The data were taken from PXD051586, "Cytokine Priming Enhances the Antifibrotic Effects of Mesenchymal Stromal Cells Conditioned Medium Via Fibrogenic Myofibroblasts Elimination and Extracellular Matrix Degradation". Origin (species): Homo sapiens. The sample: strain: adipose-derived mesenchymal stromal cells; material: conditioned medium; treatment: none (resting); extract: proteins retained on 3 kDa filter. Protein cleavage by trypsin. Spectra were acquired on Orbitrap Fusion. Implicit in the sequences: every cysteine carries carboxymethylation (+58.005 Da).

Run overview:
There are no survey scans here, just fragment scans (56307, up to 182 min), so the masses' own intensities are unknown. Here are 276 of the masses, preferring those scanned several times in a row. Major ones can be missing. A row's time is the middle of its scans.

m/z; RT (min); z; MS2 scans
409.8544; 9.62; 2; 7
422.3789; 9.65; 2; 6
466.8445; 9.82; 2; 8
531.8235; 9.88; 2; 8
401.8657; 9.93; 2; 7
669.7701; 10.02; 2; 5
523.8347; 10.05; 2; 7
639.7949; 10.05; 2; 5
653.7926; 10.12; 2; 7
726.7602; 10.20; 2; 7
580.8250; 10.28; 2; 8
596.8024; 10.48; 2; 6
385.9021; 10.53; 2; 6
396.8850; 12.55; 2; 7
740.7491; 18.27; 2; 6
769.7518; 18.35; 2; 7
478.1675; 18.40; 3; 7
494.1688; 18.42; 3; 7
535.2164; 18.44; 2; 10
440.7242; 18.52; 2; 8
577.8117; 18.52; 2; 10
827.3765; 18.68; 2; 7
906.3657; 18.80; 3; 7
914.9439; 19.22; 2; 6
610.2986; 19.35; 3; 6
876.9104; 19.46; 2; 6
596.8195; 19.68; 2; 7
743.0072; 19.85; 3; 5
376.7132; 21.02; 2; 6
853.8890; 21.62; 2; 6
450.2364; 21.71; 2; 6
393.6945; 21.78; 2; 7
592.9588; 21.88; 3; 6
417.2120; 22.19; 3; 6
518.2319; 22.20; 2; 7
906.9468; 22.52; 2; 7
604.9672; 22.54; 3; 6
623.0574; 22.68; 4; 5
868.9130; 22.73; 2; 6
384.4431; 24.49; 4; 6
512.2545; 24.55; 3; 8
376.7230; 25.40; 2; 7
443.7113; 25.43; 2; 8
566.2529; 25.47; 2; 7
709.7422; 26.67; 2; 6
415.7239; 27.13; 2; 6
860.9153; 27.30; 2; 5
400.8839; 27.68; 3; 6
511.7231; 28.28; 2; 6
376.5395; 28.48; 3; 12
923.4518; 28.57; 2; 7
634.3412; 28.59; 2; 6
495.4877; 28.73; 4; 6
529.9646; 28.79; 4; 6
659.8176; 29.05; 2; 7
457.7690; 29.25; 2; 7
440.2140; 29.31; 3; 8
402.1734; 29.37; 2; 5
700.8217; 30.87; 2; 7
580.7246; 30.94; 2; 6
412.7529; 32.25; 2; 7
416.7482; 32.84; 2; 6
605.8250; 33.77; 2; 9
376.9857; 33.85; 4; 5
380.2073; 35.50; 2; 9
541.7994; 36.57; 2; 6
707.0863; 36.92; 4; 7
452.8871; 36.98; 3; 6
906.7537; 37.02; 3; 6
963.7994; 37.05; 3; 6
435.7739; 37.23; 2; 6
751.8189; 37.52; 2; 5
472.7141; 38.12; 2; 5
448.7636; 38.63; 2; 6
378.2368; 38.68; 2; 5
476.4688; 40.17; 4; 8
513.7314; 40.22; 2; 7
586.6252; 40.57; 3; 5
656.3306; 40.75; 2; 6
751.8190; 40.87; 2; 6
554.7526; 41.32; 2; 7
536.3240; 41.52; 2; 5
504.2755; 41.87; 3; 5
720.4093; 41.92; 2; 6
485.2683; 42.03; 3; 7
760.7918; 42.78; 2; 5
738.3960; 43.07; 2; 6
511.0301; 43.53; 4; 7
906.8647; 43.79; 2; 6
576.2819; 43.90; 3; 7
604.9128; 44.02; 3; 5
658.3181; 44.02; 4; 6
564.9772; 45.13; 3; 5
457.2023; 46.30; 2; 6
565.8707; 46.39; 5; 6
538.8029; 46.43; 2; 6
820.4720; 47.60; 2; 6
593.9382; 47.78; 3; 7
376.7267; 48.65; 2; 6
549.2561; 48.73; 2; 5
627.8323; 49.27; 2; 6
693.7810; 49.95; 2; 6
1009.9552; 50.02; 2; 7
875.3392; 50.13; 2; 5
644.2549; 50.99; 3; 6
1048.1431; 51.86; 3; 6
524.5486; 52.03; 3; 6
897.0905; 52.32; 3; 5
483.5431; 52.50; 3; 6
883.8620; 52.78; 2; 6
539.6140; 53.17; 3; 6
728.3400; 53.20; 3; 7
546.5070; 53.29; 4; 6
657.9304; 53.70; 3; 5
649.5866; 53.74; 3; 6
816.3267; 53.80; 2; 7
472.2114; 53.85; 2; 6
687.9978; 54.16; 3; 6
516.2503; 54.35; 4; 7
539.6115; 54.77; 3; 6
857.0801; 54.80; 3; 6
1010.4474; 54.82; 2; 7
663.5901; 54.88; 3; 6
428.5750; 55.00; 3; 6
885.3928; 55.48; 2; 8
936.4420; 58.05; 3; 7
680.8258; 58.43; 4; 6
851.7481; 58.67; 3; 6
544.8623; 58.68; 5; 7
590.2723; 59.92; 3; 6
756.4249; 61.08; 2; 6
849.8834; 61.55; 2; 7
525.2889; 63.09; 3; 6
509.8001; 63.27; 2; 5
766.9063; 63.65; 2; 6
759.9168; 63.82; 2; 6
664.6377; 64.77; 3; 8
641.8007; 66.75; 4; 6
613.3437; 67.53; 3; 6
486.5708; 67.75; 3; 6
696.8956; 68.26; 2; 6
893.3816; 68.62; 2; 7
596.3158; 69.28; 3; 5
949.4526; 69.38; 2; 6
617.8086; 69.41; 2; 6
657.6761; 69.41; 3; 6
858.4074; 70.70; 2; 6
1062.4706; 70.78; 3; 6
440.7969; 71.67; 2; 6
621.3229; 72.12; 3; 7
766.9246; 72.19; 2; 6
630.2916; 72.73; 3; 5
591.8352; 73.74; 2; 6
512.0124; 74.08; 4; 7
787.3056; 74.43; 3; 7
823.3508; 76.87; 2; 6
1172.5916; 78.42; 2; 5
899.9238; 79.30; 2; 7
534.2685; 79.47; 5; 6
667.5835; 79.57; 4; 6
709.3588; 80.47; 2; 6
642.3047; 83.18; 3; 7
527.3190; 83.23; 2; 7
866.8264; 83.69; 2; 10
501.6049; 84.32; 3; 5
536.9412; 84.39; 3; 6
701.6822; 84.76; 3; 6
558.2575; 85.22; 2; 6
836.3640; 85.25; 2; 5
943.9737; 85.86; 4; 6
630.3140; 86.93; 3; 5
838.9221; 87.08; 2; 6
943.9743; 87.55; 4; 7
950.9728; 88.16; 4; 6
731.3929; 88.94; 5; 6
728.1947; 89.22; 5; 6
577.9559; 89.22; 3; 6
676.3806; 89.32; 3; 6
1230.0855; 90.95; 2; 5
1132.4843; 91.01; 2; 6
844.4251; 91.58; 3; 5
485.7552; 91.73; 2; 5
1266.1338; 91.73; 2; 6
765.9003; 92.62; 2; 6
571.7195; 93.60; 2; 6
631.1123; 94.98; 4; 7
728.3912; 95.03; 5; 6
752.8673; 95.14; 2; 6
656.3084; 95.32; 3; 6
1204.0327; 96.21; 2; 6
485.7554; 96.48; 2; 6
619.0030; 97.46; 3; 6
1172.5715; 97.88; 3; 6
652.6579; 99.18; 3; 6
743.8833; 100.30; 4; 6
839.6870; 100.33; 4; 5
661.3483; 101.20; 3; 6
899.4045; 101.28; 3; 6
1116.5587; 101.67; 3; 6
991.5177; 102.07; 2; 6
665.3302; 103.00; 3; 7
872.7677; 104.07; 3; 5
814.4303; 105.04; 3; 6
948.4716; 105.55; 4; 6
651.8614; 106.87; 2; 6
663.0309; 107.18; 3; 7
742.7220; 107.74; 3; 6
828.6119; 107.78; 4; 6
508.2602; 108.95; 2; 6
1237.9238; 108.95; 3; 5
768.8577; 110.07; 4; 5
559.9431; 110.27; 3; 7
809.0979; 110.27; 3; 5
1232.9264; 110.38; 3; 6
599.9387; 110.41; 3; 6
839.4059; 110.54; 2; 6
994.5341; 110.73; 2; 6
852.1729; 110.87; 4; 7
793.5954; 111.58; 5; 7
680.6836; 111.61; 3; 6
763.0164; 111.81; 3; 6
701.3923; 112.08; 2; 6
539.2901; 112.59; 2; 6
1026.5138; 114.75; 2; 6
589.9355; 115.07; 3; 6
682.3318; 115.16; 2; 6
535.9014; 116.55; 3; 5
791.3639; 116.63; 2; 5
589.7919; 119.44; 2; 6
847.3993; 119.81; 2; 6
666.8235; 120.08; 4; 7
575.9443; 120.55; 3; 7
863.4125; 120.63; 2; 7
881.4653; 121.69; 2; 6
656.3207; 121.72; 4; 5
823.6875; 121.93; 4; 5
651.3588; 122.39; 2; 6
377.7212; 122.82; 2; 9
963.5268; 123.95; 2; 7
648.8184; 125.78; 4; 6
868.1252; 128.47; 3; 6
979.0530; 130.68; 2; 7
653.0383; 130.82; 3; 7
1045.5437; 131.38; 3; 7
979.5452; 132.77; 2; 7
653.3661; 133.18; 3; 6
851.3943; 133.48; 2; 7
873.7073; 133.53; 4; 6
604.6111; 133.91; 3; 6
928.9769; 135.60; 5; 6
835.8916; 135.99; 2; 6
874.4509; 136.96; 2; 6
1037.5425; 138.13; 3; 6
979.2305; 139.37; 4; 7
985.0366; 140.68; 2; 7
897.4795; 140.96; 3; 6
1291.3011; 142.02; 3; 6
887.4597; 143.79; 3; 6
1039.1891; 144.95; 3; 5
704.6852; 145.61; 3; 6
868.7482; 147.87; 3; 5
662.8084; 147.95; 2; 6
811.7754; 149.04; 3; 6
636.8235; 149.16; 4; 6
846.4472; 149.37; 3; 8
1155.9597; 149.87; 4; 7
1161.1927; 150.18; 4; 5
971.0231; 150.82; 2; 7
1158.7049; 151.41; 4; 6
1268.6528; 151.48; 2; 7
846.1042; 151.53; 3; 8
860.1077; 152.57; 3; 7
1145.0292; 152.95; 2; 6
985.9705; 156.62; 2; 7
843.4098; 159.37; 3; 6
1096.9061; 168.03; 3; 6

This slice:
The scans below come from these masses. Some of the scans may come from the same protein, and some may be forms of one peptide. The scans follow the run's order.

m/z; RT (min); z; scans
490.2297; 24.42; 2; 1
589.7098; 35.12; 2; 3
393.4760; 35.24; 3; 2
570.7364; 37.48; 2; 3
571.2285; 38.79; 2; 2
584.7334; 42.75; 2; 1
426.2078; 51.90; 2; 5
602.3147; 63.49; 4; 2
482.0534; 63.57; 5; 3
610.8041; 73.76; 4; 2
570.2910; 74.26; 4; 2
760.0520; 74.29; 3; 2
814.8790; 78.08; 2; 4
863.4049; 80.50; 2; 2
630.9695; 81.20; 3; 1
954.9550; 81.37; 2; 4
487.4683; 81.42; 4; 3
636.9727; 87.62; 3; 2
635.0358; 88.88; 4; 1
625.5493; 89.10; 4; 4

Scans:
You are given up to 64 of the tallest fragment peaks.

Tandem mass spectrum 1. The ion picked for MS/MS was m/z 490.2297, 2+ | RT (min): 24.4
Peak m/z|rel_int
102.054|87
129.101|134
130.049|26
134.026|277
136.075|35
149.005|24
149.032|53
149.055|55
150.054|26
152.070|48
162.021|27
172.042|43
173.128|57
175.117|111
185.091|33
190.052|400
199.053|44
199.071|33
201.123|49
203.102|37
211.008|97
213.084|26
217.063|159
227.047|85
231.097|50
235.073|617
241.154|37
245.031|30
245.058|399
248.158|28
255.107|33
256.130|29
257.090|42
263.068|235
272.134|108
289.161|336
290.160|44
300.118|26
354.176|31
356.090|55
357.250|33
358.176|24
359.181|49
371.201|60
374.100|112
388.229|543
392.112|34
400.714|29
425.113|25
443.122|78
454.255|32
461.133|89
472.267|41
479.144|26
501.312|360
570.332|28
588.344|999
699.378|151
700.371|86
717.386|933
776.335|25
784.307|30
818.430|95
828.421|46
Ranked matches: {"CTESLVNR": "confident, 99%"}
Protein: Albumin (ALB, P02769, Bos taurus), a common contaminant
Fragment annotation: 102.054 immonium E, 134.026 a1, 173.128 int(SL-CO), 175.117 y1, 201.123 int(SL), 203.102 int(TE-CO), 213.084 int(TE-H2O), 231.097 int(TE), 235.073 a2, 245.058 b2-H2O, 263.068 b2, 272.134 y2-NH3, 289.161 y2, 371.201 y3-NH3, 374.100 b3-H2O, 388.229 y3, 392.112 b3, 400.714 y7-H2O^2, 461.133 b4-H2O, 479.144 b4, 501.312 y4, 570.332 y5-H2O, 588.344 y5, 699.378 y6-H2O, 717.386 y6, 818.430 y7

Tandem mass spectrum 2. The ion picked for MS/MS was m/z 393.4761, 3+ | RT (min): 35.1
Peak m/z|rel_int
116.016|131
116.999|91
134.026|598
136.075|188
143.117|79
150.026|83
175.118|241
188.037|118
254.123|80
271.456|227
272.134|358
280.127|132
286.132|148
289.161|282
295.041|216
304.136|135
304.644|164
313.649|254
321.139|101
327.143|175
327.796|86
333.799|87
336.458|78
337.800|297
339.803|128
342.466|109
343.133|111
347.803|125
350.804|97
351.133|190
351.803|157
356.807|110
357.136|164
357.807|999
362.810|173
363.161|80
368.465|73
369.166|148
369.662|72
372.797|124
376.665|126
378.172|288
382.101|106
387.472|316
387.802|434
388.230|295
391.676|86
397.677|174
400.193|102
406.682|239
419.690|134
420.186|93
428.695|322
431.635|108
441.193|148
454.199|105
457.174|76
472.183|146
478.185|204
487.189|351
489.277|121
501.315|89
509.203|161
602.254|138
Relative to scan 1, this peptide measures about 198.96 Da heavier. Recurring here: scan 1's y1, y2, y3 and y4.
Ranked matches: {"CCTESLVNR plus a calcium ion in place of two protons (+37.947 Da), site not determined": "probable, 90%"}
Protein: Albumin (ALB, P02769, Bos taurus), a common contaminant
Fragment annotation: 134.026 a1, 175.118 y1, 272.134 y2-NH3, 286.132 y7^3, 289.161 y2, 295.041 a2, 339.803 y8^3, 369.166 y6-H2O^2, 369.662 y6-NH3^2, 378.172 y6^2, 387.472 prec-H2O^3, 387.802 prec-NH3^3, 388.230 y3, 419.690 y7-H2O^2, 420.186 y7-NH3^2, 428.695 y7^2, 501.315 y4, 509.203 y8^2

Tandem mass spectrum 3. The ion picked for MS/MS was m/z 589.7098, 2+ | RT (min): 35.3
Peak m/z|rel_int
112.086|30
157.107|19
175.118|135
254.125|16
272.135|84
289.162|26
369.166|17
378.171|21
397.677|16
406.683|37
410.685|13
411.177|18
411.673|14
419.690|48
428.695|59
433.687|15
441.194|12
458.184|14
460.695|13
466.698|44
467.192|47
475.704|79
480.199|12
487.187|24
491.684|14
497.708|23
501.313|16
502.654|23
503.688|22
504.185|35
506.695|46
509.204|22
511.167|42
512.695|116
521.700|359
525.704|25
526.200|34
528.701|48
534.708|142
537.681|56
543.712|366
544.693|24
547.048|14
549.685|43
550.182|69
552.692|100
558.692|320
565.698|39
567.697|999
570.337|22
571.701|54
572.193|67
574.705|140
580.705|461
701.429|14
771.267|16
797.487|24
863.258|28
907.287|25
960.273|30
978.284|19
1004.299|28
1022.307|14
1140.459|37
The same neutral mass as scan 2, at another charge and at about the same time. Recurring here: scan 2's y1, y2, y4, y6^2, y7^2 and y8^2.
Ranked matches: {"CCTESLVNR + a calcium ion in place of two protons (+37.947 Da) (site open)": "likely, 70%"}
Protein: Albumin (ALB, P02769, Bos taurus), a common contaminant, if the peptide is right
Fragment annotation: 112.086 immonium R-NH3, 157.107 y1-H2O, 175.118 y1, 272.135 y2-NH3, 289.162 y2, 369.166 y6-H2O^2, 378.171 y6^2, 419.690 y7-H2O^2, 428.695 y7^2, 501.313 y4, 509.204 y8^2, 570.337 y5-H2O, 580.705 prec-H2O^2, 1004.299 b8

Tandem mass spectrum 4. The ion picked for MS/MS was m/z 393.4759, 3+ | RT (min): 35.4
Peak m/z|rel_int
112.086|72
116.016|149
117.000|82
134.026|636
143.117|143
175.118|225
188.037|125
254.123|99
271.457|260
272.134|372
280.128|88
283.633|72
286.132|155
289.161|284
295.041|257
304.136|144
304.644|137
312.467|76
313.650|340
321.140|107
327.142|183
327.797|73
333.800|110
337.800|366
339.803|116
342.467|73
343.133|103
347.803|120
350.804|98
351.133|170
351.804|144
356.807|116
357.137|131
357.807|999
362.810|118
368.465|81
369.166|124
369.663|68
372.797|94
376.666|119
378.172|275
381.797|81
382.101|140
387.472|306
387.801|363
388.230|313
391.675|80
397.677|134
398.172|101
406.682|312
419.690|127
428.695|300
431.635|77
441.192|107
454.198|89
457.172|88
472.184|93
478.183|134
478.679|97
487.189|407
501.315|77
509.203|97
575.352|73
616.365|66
The same precursor as scan 2 and at about the same time. Shared peaks include scan 2's y2, y3, y4, y6^2, y7^2, y7^3, y8^2 and y8^3.
Ranked matches: {"CCTESLVNR + a calcium ion in place of two protons (+37.947 Da) (site open)": "probable, 90%"}
Protein: Albumin (ALB, P02769, Bos taurus), a common contaminant
Fragment annotation: 112.086 immonium R-NH3, 134.026 a1, 175.118 y1, 272.134 y2-NH3, 286.132 y7^3, 289.161 y2, 295.041 a2, 339.803 y8^3, 369.166 y6-H2O^2, 378.172 y6^2, 387.472 prec-H2O^3, 387.801 prec-NH3^3, 388.230 y3, 419.690 y7-H2O^2, 428.695 y7^2, 501.315 y4, 509.203 y8^2

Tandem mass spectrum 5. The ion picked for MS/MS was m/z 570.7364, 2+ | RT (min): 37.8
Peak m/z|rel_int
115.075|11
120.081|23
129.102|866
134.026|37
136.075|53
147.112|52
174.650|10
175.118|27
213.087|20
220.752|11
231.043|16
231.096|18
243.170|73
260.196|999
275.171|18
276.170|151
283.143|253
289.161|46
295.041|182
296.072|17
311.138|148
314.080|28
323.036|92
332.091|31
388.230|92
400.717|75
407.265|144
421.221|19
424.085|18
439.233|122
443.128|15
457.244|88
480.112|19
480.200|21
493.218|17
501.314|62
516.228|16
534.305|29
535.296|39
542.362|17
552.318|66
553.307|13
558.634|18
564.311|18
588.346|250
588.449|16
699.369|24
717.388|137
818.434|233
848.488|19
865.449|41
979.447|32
Relative to scan 4, this peptide measures about 37.95 Da lighter. The peaks in common include scan 4's y1, y2, y3 and y4.
Ranked matches: {"CCTESLVNR": "confident, 99%"}
Protein: Albumin (ALB, P02769, Bos taurus), a common contaminant
Fragment annotation: 134.026 a1, 175.118 y1, 289.161 y2, 295.041 a2, 323.036 b2, 388.230 y3, 400.717 y7-H2O^2, 424.085 b3, 501.314 y4, 588.346 y5, 717.388 y6, 818.434 y7, 979.447 y8

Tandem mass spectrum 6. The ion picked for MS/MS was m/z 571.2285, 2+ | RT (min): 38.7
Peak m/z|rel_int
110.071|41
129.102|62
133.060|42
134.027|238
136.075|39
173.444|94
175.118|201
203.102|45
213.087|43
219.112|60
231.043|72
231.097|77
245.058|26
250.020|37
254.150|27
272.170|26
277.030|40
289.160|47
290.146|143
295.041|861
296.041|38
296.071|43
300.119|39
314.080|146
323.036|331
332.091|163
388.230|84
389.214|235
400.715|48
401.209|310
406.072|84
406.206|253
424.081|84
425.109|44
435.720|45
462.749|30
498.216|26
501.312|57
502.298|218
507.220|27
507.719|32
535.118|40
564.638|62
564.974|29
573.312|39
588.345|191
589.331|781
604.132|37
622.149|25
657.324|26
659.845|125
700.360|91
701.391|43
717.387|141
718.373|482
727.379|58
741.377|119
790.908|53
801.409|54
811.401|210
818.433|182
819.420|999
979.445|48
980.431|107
Relative to scan 5, this peptide measures about 0.98 Da heavier. The peaks in common include scan 5's b2, b3 and y1. Shifted by that mass: scan 5's y2 to 290.146, y3 to 389.214, y4 to 502.298, y5 to 589.331, y6 to 718.373.
Ranked matches: {"CCTESLVN(+0.98)R": "confident, 98%"}
Protein: Albumin (ALB, P02769, Bos taurus), a common contaminant
Fragment annotation: 134.027 a1, 175.118 y1, 203.102 int(TE-CO), 213.087 int(TE-H2O), 231.097 int(TE), 290.146 y2, 295.041 a2, 323.036 b2, 389.214 y3, 401.209 y7-H2O^2, 406.072 b3-H2O, 424.081 b3, 502.298 y4, 535.118 b4-H2O, 589.331 y5, 622.149 b5-H2O, 700.360 y6-H2O, 718.373 y6, 801.409 y7-H2O, 819.420 y7, 980.431 y8

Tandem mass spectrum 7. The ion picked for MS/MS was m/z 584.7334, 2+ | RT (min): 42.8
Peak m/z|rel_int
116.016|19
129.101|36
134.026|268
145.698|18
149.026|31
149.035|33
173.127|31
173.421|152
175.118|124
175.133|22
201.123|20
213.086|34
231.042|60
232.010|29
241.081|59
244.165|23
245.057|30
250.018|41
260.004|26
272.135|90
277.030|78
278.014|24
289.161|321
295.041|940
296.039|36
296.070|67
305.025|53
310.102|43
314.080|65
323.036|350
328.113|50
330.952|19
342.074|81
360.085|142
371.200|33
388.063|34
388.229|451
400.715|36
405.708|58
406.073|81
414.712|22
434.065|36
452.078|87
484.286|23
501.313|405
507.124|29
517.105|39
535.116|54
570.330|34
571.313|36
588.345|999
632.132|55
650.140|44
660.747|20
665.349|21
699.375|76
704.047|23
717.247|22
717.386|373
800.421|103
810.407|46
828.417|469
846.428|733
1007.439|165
Against scan 5, this peptide measures about 27.99 Da heavier. Recurring here: scan 5's b2, y1, y2, y3, y4, y5 and y6. Moved by the same mass: that scan's b3 to 452.078, y7 to 846.428, y8 to 1007.439.
Ranked matches: {"CCT(+27.99)ESLVNR": "probable, 90%"}
Protein: Albumin (ALB, P02769, Bos taurus), a common contaminant
Fragment annotation: 134.026 a1, 173.127 int(SL-CO), 175.118 y1, 201.123 int(SL), 272.135 y2-NH3, 289.161 y2, 295.041 a2, 305.025 b2-H2O, 323.036 b2, 371.200 y3-NH3, 388.229 y3, 414.712 y7-H2O^2, 434.065 b3-H2O, 452.078 b3, 484.286 y4-NH3, 501.313 y4, 570.330 y5-H2O, 571.313 y5-NH3, 588.345 y5, 650.140 b5-H2O, 699.375 y6-H2O, 717.386 y6, 828.417 y7-H2O, 846.428 y7, 1007.439 y8

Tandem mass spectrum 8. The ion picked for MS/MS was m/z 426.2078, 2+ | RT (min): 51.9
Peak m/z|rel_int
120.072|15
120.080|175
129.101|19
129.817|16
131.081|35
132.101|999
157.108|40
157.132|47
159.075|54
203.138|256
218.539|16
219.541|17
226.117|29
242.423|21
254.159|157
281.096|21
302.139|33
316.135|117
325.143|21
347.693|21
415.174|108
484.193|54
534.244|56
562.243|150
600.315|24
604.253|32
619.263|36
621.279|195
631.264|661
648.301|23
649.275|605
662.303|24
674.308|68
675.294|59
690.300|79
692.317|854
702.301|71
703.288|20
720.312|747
Ranked matches: {"RPCFSAL": "probable, 95%"}
Protein: Albumin (ALB, P02769, Bos taurus), a common contaminant
Fragment annotation: 120.080 immonium F, 131.081 int(SA-CO), 132.101 y1, 159.075 int(SA), 203.138 y2, 254.159 b2, 316.135 b5-H2O^2, 325.143 b5^2, 415.174 b3, 534.244 a4, 562.243 b4, 621.279 a5, 631.264 b5-H2O, 649.275 b5, 692.317 a6, 702.301 b6-H2O, 703.288 b6-NH3, 720.312 b6

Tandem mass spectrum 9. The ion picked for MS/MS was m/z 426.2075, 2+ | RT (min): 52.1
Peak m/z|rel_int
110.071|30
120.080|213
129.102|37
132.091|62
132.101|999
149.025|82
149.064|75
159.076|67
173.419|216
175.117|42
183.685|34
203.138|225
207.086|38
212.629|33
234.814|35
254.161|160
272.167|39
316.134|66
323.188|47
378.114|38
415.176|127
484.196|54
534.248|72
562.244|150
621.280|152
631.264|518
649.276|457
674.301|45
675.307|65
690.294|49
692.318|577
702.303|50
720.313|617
The same precursor as scan 8 and at about the same time. The peaks in common include that scan's b2, b3, b4, b5, b6, y1 and y2.
Ranked matches: {"RPCFSAL": "confident, 98%"}
Protein: Albumin (ALB, P02769, Bos taurus), a common contaminant
Fragment annotation: 120.080 immonium F, 132.101 y1, 159.076 int(SA), 203.138 y2, 254.161 b2, 316.134 b5-H2O^2, 415.176 b3, 534.248 a4, 562.244 b4, 621.280 a5, 631.264 b5-H2O, 649.276 b5, 692.318 a6, 702.303 b6-H2O, 720.313 b6

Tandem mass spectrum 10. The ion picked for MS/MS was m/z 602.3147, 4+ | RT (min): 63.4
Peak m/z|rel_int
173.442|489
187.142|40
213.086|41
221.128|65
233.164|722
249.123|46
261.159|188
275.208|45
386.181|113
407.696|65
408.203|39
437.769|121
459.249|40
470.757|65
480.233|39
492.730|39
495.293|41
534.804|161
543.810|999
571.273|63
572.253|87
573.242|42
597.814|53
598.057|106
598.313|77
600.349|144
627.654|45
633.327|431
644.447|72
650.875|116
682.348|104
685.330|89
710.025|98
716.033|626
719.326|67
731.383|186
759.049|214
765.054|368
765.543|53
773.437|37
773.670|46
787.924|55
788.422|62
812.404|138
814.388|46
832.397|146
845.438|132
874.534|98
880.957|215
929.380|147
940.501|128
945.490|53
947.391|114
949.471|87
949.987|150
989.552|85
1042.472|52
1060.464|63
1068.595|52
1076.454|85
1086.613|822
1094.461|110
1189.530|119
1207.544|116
Ranked matches: {"LFTFHADICTLPDTEKQIKK": "confident, 99%"}
Protein: Albumin (ALB, P02769, Bos taurus), a common contaminant
Fragment annotation: 213.086 int(PD), 221.128 int(FT-CO), 233.164 a2, 249.123 int(FT), 261.159 b2, 275.208 y2, 386.181 int(TFH), 407.696 b7-H2O^2, 437.769 y7^2, 534.804 y9-H2O^2, 543.810 y9^2, 571.273 int(PDTEK), 597.814 prec-H2O^4, 598.057 prec-NH3^4, 600.349 y10^2, 633.327 y16^3, 644.447 y5, 650.875 y11^2, 682.348 y17^3, 716.033 y18^3, 731.383 y12^2, 765.054 y19^3, 787.924 y13^2, 788.422 y13^2 M+1, 814.388 b7-H2O, 832.397 b7, 845.438 y14^2, 874.534 y7, 880.957 y15^2, 945.490 b8, 989.552 y8, 1068.595 y9-H2O, 1086.613 y9, 1189.530 b10-H2O, 1207.544 b10

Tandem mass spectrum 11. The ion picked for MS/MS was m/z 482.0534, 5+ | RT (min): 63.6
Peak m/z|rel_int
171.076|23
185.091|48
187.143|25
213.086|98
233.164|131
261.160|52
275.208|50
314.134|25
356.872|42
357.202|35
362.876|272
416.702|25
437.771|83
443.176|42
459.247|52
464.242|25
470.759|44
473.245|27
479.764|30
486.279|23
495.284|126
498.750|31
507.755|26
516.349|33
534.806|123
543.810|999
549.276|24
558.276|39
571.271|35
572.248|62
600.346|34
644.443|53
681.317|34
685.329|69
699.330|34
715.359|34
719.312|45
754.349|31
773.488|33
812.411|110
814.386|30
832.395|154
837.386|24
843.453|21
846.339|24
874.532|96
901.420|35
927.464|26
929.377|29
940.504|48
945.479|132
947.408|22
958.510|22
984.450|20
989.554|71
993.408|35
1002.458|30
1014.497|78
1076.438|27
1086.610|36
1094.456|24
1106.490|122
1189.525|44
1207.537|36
The same neutral mass as scan 10, at another charge and at about the same time. Recurring here: scan 10's y2, y5, y7, y7^2, y8, y9, y9^2 and y10^2.
Ranked matches: {"LFTFHADICTLPDTEKQIKK": "confident, 99%"}
Protein: Albumin (ALB, P02769, Bos taurus), a common contaminant
Fragment annotation: 185.091 int(PD-CO), 213.086 int(PD), 233.164 a2, 261.160 b2, 275.208 y2, 314.134 int(PDT), 362.876 y9^3, 416.702 b7^2, 437.771 y7^2, 443.176 int(PDTE), 464.242 b8-H2O^2, 473.245 b8^2, 486.279 y8-H2O^2, 495.284 y8^2, 516.349 y4, 534.806 y9-H2O^2, 543.810 y9^2, 571.271 int(PDTEK), 600.346 y10^2, 644.443 y5, 699.330 int(PDTEKQ), 773.488 y6, 814.386 b7-H2O, 832.395 b7, 874.532 y7, 927.464 b8-H2O, 945.479 b8, 989.554 y8, 1014.497 y17-NH3^2, 1086.610 y9, 1106.490 b9, 1189.525 b10-H2O, 1207.537 b10

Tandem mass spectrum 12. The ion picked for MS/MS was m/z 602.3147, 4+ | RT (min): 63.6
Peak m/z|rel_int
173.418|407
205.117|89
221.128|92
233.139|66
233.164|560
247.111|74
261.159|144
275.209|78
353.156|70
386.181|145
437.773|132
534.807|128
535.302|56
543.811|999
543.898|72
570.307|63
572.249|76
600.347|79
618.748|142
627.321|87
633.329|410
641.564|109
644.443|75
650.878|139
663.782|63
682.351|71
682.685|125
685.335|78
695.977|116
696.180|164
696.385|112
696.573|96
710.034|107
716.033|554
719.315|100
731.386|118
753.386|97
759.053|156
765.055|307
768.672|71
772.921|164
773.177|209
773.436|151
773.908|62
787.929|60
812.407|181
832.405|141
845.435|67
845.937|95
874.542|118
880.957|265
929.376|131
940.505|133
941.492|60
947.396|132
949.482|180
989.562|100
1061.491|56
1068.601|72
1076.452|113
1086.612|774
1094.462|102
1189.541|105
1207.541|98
The same precursor as scan 10 and at about the same time. Shared peaks include scan 10's y12^2, y13^2, y14^2, y15^2, y16^3, y17^3, y18^3 and y19^3.
Ranked matches: {"LFTFHADICTLPDTEKQIKK": "confident, 99%"}
Protein: Albumin (ALB, P02769, Bos taurus), a common contaminant
Fragment annotation: 233.164 a2, 261.159 b2, 275.209 y2, 386.181 int(TFH), 437.773 y7^2, 534.807 y9-H2O^2, 535.302 y9-NH3^2, 543.811 y9^2, 600.347 y10^2, 633.329 y16^3, 644.443 y5, 650.878 y11^2, 682.351 y17^3, 682.685 y17^3 M+1, 716.033 y18^3, 731.386 y12^2, 765.055 y19^3, 787.929 y13^2, 832.405 b7, 845.435 y14^2, 845.937 y14^2 M+1, 874.542 y7, 880.957 y15^2, 949.482 y16^2, 989.562 y8, 1068.601 y9-H2O, 1086.612 y9, 1189.541 b10-H2O, 1207.541 b10

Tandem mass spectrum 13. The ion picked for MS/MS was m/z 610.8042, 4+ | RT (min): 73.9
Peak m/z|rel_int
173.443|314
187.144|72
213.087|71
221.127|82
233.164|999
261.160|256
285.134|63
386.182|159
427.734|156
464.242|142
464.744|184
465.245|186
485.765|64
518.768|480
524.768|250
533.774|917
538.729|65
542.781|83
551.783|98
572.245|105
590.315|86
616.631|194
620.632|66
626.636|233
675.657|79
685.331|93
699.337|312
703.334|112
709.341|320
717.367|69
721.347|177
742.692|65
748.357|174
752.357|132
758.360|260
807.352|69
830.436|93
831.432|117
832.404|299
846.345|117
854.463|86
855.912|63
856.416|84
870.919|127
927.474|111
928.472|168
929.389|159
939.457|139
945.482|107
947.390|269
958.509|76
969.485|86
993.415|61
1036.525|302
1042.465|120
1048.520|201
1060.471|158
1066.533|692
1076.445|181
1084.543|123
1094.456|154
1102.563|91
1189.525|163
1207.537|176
Ranked matches: {"LFTFHADICTLPDTEK(+162.05)QIK": "unlikely, 30%", "LFTFHADICTLPDTEKQIK(+162.05)": "unlikely, 10%"}
Too few site-determining ions to place the modification firmly.
Protein: Albumin (ALB, P02769, Bos taurus), a common contaminant, if the peptide is right
Fragment annotation, taking the likeliest candidate: 233.164 a2, 261.160 b2, 386.182 int(TFH), 464.242 b8-H2O^2, 551.783 y8-H2O^2, 709.341 b12^2, 717.367 b6, 748.357 y11^2, 832.404 b7, 927.474 b8-H2O, 945.482 b8, 1102.563 y8-H2O, 1189.525 b10-H2O, 1207.537 b10

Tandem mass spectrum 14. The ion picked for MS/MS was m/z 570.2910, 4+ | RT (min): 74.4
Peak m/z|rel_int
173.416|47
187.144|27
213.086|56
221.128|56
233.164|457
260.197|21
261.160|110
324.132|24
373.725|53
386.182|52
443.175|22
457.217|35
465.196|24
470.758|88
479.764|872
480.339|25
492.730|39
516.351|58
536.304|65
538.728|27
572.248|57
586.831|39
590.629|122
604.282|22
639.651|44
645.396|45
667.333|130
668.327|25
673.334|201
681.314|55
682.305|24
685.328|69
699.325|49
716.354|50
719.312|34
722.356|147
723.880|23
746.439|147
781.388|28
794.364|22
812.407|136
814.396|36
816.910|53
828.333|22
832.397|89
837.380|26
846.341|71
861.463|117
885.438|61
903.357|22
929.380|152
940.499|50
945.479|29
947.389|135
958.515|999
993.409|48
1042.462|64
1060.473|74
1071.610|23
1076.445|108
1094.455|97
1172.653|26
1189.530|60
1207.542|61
Against scan 10, the neutral mass is about 128.09 Da lighter. Shared peaks include that scan's b2, b7, b8 and b10. Moved by the same mass, divided by the ion's charge: that scan's y5 to 516.351 (y4 here), y7 to 746.439 (y6 here), y7^2 to 373.725 (y6^2 here), y8 to 861.463 (y7 here), y9 to 958.515 (y8 here).
Ranked matches: {"LFTFHADICTLPDTEKQIK": "confident, 99%"}
Protein: Albumin (ALB, P02769, Bos taurus), a common contaminant
Fragment annotation: 213.086 int(PD), 233.164 a2, 260.197 y2, 261.160 b2, 324.132 int(HAD), 373.725 y6^2, 386.182 int(TFH), 443.175 int(PDTE), 457.217 int(TFHA), 470.758 y8-H2O^2, 479.764 y8^2, 516.351 y4, 536.304 y9^2, 586.831 y10^2, 590.629 y15^3, 604.282 b10^2, 639.651 y16^3, 645.396 y5, 667.333 y11^2, 673.334 y17^3, 722.356 y18^3, 723.880 y12^2, 746.439 y6, 781.388 y13^2, 814.396 b7-H2O, 816.910 y14^2, 832.397 b7, 861.463 y7, 885.438 y15^2, 940.499 y8-H2O, 945.479 b8, 958.515 y8, 1071.610 y9, 1172.653 y10, 1189.530 b10-H2O, 1207.542 b10

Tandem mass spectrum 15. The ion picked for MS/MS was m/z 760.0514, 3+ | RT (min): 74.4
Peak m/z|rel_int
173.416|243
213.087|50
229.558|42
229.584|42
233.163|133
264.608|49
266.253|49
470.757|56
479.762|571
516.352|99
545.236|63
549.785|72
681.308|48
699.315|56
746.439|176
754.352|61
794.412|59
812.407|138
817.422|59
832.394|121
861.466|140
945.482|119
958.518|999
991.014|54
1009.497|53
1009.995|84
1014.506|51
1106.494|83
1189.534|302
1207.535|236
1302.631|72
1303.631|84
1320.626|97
Same neutral mass as scan 14, at another charge and at about the same time. The peaks in common include that scan's b7, b8, b10, y4, y6, y7, y8 and y8^2.
Ranked matches: {"LFTFHADICTLPDTEKQIK": "confident, 99%"}
Protein: Albumin (ALB, P02769, Bos taurus), a common contaminant
Fragment annotation: 213.087 int(PD), 233.163 a2, 470.757 y8-H2O^2, 479.762 y8^2, 516.352 y4, 746.439 y6, 832.394 b7, 861.466 y7, 945.482 b8, 958.518 y8, 1009.497 y17^2, 1009.995 y17^2 M+1, 1106.494 b9, 1189.534 b10-H2O, 1207.535 b10, 1320.626 b11

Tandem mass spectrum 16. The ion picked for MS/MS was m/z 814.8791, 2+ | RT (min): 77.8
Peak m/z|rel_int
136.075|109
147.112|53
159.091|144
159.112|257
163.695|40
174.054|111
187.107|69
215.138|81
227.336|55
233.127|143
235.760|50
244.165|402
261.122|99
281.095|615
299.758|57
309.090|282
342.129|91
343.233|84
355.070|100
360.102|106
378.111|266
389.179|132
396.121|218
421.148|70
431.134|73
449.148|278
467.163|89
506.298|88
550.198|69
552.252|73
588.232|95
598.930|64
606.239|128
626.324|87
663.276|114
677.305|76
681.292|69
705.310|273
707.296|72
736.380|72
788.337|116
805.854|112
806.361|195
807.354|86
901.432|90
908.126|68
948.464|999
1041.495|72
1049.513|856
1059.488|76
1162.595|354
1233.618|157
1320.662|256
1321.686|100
Ranked matches: {"CFSALTPDETYVPK": "confident, 99%"}
Protein: Albumin (ALB, P02769, Bos taurus), a common contaminant
Fragment annotation: 136.075 immonium Y, 147.112 y1, 215.138 int(LT), 244.165 y2, 281.095 a2, 309.090 b2, 342.129 int(PDE), 343.233 y3, 378.111 b3-H2O, 396.121 b3, 449.148 b4-H2O, 467.163 b4, 506.298 y4, 606.239 int(PDETY), 663.276 b6-H2O, 681.292 b6, 705.310 int(PDETYV), 736.380 y6, 806.361 prec-NH3^2, 948.464 y8, 1049.513 y9, 1162.595 y10, 1320.662 y12

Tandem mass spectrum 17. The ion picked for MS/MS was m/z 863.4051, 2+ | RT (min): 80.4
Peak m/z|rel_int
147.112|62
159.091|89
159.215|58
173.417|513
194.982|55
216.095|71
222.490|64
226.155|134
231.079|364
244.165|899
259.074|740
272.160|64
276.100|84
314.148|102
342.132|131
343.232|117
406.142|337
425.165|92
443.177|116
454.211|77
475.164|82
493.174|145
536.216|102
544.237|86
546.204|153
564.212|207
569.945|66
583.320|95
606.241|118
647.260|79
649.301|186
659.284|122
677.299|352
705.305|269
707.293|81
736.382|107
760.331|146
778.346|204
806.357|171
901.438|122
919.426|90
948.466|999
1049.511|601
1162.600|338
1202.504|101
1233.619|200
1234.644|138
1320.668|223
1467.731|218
Relative to scan 16, the neutral mass is about 97.05 Da heavier. Recurring here: scan 16's y1, y2, y3, y6, y8, y9, y10 and y12. Moved by the same mass: scan 16's b2 to 406.142 (b3 here), b3 to 493.174 (b4 here), b4 to 564.212 (b5 here), b6 to 778.346 (b7 here).
Ranked matches: {"PCFSALTPDETYVPK": "confident, 99%"}
Protein: Albumin (ALB, P02769, Bos taurus), a common contaminant
Fragment annotation: 147.112 y1, 226.155 y2-H2O, 231.079 a2, 244.165 y2, 259.074 b2, 272.160 int(SAL), 343.232 y3, 406.142 b3, 443.177 int(TPDE), 475.164 b4-H2O, 493.174 b4, 536.216 a5, 546.204 b5-H2O, 564.212 b5, 606.241 int(PDETY), 649.301 a6, 659.284 b6-H2O, 677.299 b6, 705.305 int(PDETYV), 736.382 y6, 760.331 b7-H2O, 778.346 b7, 806.357 y14-NH3^2, 948.466 y8, 1049.511 y9, 1162.600 y10, 1202.504 b11-H2O, 1233.619 y11, 1320.668 y12, 1467.731 y13

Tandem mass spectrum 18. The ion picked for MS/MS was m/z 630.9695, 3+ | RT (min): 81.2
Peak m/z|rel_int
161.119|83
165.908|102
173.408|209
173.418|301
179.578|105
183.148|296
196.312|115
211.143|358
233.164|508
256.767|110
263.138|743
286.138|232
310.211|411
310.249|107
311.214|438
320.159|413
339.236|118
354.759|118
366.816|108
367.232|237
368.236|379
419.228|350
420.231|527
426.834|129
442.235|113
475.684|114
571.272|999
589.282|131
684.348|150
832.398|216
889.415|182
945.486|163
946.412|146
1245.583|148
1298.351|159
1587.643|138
Ranked matches: {"LFTFHADICTLPD(-18.01)TEK": "unlikely, 20%", "LFTFHADICTLPDTE(-18.01)K": "unlikely, 10%", "LFTFHADICTLPDT(-18.01)EK": "unlikely, 10%"}
Too few site-determining ions to place the modification firmly.
Protein: Albumin (ALB, P02769, Bos taurus), a common contaminant, if the peptide is right
Fragment annotation, taking the likeliest candidate: 233.164 a2, 286.138 y5^2, 571.272 y5, 684.348 y6, 832.398 b7, 889.415 y15^2, 945.486 b8, 946.412 y8, 1245.583 y11

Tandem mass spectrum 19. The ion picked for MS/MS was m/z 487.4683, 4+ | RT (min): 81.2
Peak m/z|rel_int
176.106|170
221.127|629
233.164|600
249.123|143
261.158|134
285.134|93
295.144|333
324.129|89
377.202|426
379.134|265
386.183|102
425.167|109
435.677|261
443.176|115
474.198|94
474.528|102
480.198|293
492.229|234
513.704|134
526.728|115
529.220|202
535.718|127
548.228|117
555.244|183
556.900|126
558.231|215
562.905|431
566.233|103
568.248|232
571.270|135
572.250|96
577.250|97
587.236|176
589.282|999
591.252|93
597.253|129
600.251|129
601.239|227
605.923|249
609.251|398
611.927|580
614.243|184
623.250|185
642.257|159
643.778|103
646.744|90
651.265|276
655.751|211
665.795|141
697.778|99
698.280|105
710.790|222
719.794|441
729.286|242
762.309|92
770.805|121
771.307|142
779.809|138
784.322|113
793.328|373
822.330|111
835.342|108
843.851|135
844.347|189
Compared with scan 14, this peptide measures about 331.29 Da lighter. The peaks in common include scan 14's b2. Shifted by that mass, divided by the ion's charge: scan 14's y14^2 to 651.265 (y11^2 here), y15^2 to 719.794 (y12^2 here), y15^3 to 480.198 (y12^3 here), y16^3 to 529.220 (y13^3 here), y17^3 to 562.905 (y14^3 here).
Ranked matches: {"LFTFHADICTLPDTEK with a calcium ion in place of two protons (+37.947 Da); the site is not settled": "probable, 90%"}
Protein: Albumin (ALB, P02769, Bos taurus), a common contaminant
Fragment annotation: 221.127 int(FT-CO), 233.164 a2, 249.123 int(FT), 261.158 b2, 285.134 int(FH), 295.144 y5^2, 377.202 y3, 386.183 int(TFH), 435.677 b7^2, 443.176 int(PDTE), 480.198 y12^3, 492.229 y4, 529.220 y13^3, 562.905 y14^3, 571.270 y5-H2O, 572.250 y5-NH3, 589.282 y5, 611.927 y15^3, 614.243 b10-H2O^2, 623.250 b10^2, 642.257 y11-H2O^2, 651.265 y11^2, 710.790 y12-H2O^2, 719.794 y12^2, 784.322 y13-H2O^2, 793.328 y13^2, 835.342 y14-NH3^2, 843.851 y14^2, 844.347 y14^2 M+1

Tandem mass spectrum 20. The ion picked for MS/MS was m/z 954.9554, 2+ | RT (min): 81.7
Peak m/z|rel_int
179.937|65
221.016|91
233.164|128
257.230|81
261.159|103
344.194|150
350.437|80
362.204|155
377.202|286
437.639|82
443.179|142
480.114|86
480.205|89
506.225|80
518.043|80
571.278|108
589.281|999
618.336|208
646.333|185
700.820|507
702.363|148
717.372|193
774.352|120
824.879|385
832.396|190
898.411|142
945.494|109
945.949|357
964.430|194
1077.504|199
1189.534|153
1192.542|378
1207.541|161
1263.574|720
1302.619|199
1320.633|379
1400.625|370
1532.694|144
Relative to scan 19, the neutral mass is about 37.95 Da lighter. The peaks in common include scan 19's b2, y3 and y5. Moved by the same mass, divided by the ion's charge: that scan's y12^2 to 700.820, y13^2 to 774.352, y14^2 to 824.879.
Ranked matches: {"LFTFHADICTLPDTEK": "confident, 99%"}
Protein: Albumin (ALB, P02769, Bos taurus), a common contaminant
Fragment annotation: 233.164 a2, 261.159 b2, 344.194 b3-H2O, 362.204 b3, 377.202 y3, 443.179 int(PDTE), 571.278 y5-H2O, 589.281 y5, 618.336 a5, 646.333 b5, 700.820 y12^2, 702.363 y6, 717.372 b6, 774.352 y13^2, 824.879 y14^2, 832.396 b7, 898.411 y15^2, 945.494 b8, 945.949 prec-H2O^2, 964.430 y8, 1077.504 y9, 1189.534 b10-H2O, 1192.542 y10, 1207.541 b10, 1263.574 y11, 1302.619 b11-H2O, 1320.633 b11, 1400.625 y12, 1532.694 b13

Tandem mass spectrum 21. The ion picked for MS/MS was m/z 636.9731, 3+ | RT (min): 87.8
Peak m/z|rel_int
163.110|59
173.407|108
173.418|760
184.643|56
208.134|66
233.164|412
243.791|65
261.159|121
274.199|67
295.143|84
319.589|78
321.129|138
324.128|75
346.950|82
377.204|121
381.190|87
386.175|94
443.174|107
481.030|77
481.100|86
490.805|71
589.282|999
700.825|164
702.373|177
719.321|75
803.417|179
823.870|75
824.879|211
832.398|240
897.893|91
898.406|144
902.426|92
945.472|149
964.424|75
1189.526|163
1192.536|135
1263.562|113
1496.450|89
Same neutral mass as scan 20, in a different charge state, but 6 min later. The peaks in common include that scan's y5, y6, y8, y10, y11, y12^2, y14^2 and y15^2.
Ranked matches: {"LFTFHADICTLPDTEK": "confident, 99%"}
Protein: Albumin (ALB, P02769, Bos taurus), a common contaminant
Fragment annotation: 233.164 a2, 261.159 b2, 295.143 y5^2, 324.128 int(HAD), 377.204 y3, 443.174 int(PDTE), 589.282 y5, 700.825 y12^2, 702.373 y6, 803.417 y7, 824.879 y14^2, 832.398 b7, 898.406 y15^2, 945.472 b8, 964.424 y8, 1189.526 b10-H2O, 1192.536 y10, 1263.562 y11

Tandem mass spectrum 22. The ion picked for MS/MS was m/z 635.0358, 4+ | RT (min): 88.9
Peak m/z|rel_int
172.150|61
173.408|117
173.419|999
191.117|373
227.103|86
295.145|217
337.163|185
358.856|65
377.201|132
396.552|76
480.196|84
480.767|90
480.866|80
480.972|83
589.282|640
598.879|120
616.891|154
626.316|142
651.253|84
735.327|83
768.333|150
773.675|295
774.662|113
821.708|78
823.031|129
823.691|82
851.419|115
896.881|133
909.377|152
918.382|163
Ranked matches: {"AFDEKLFTFHADICTLPDTEK with a calcium ion in place of two protons (+37.947 Da) (unlocalised)": "possible, 40%"}
Protein: Albumin (ALB, P02769, Bos taurus), a common contaminant, if the peptide is right
Fragment annotation: 191.117 a2, 295.145 y5^2, 377.201 y3, 480.196 y12^3, 589.282 y5, 651.253 y11^2, 735.327 y18^3, 773.675 y19^3, 851.419 b7, 909.377 b15-H2O^2, 918.382 b15^2

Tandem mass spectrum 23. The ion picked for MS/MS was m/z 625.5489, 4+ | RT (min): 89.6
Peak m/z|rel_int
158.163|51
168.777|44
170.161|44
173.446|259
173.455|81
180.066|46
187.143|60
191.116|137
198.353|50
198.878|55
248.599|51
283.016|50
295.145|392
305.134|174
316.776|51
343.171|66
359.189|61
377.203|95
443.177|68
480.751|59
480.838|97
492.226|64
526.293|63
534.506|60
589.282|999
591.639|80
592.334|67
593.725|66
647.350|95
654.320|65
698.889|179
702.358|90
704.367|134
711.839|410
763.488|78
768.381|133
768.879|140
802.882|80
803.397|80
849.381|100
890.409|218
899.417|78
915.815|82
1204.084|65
Compared with scan 21, the neutral mass is about 590.27 Da heavier. The peaks in common include scan 21's y3, y5, y5^2 and y6.
Ranked matches: {"AFDEKLFTFHADICTLPDTEK": "probable, 90%"}
Protein: Albumin (ALB, P02769, Bos taurus), a common contaminant
Fragment annotation: 191.116 a2, 295.145 y5^2, 343.171 y6-NH3^2, 359.189 y3-H2O, 377.203 y3, 443.177 int(PDTE), 492.226 y4, 589.282 y5, 654.320 b11^2, 702.358 y6, 704.367 b6, 711.839 b12^2, 768.381 b13^2, 768.879 b13^2 M+1, 890.409 b15-H2O^2, 899.417 b15^2

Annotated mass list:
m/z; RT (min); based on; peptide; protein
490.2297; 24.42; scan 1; CTESLVNR; ALB of Bos taurus, a contaminant
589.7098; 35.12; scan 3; CCTESLVNR, carrying a calcium ion in place of two protons (+37.947 Da) at an undetermined site (uncertain); ALB of Bos taurus, a contaminant, if the peptide is right
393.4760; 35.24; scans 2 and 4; CCTESLVNR, carrying a calcium ion in place of two protons (+37.947 Da) at an undetermined site; ALB of Bos taurus, a contaminant
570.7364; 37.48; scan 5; CCTESLVNR; ALB of Bos taurus, a contaminant
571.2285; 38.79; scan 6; CCTESLVN(+0.98)R; ALB of Bos taurus, a contaminant
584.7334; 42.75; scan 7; CCT(+27.99)ESLVNR; ALB of Bos taurus, a contaminant
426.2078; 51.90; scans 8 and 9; RPCFSAL; ALB of Bos taurus, a contaminant
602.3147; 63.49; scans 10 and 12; LFTFHADICTLPDTEKQIKK; ALB of Bos taurus, a contaminant
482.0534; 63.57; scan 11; LFTFHADICTLPDTEKQIKK; ALB of Bos taurus, a contaminant
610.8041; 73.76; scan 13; LFTFHADICTLPDTEK(+162.05)QIK (only a guess); ALB of Bos taurus, a contaminant, if the peptide is right
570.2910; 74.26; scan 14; LFTFHADICTLPDTEKQIK; ALB of Bos taurus, a contaminant
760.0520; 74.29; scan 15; LFTFHADICTLPDTEKQIK; ALB of Bos taurus, a contaminant
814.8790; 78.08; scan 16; CFSALTPDETYVPK; ALB of Bos taurus, a contaminant
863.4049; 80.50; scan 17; PCFSALTPDETYVPK; ALB of Bos taurus, a contaminant
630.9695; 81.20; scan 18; LFTFHADICTLPD(-18.01)TEK (only a guess); ALB of Bos taurus, a contaminant, if the peptide is right
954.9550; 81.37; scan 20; LFTFHADICTLPDTEK; ALB of Bos taurus, a contaminant
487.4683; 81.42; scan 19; LFTFHADICTLPDTEK with a calcium ion in place of two protons (+37.947 Da) (unlocalised); ALB of Bos taurus, a contaminant
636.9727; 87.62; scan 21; LFTFHADICTLPDTEK; ALB of Bos taurus, a contaminant
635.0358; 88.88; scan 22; AFDEKLFTFHADICTLPDTEK, carrying a calcium ion in place of two protons (+37.947 Da) at an undetermined site (only a guess); ALB of Bos taurus, a contaminant, if the peptide is right
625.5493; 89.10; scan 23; AFDEKLFTFHADICTLPDTEK; ALB of Bos taurus, a contaminant

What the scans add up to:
- Scans 1, 2, 4, 5, 6, 7, 8, 9, 10, 11, 12, 14, 15, 16, 17, 19, 20, 21 and 23: 9 peptides of Albumin (ALB, P02769, Bos taurus), a common contaminant. These scans cover residues 499-548 of its 607 residues. Scans 3, 13, 18 and 22 may belong here too.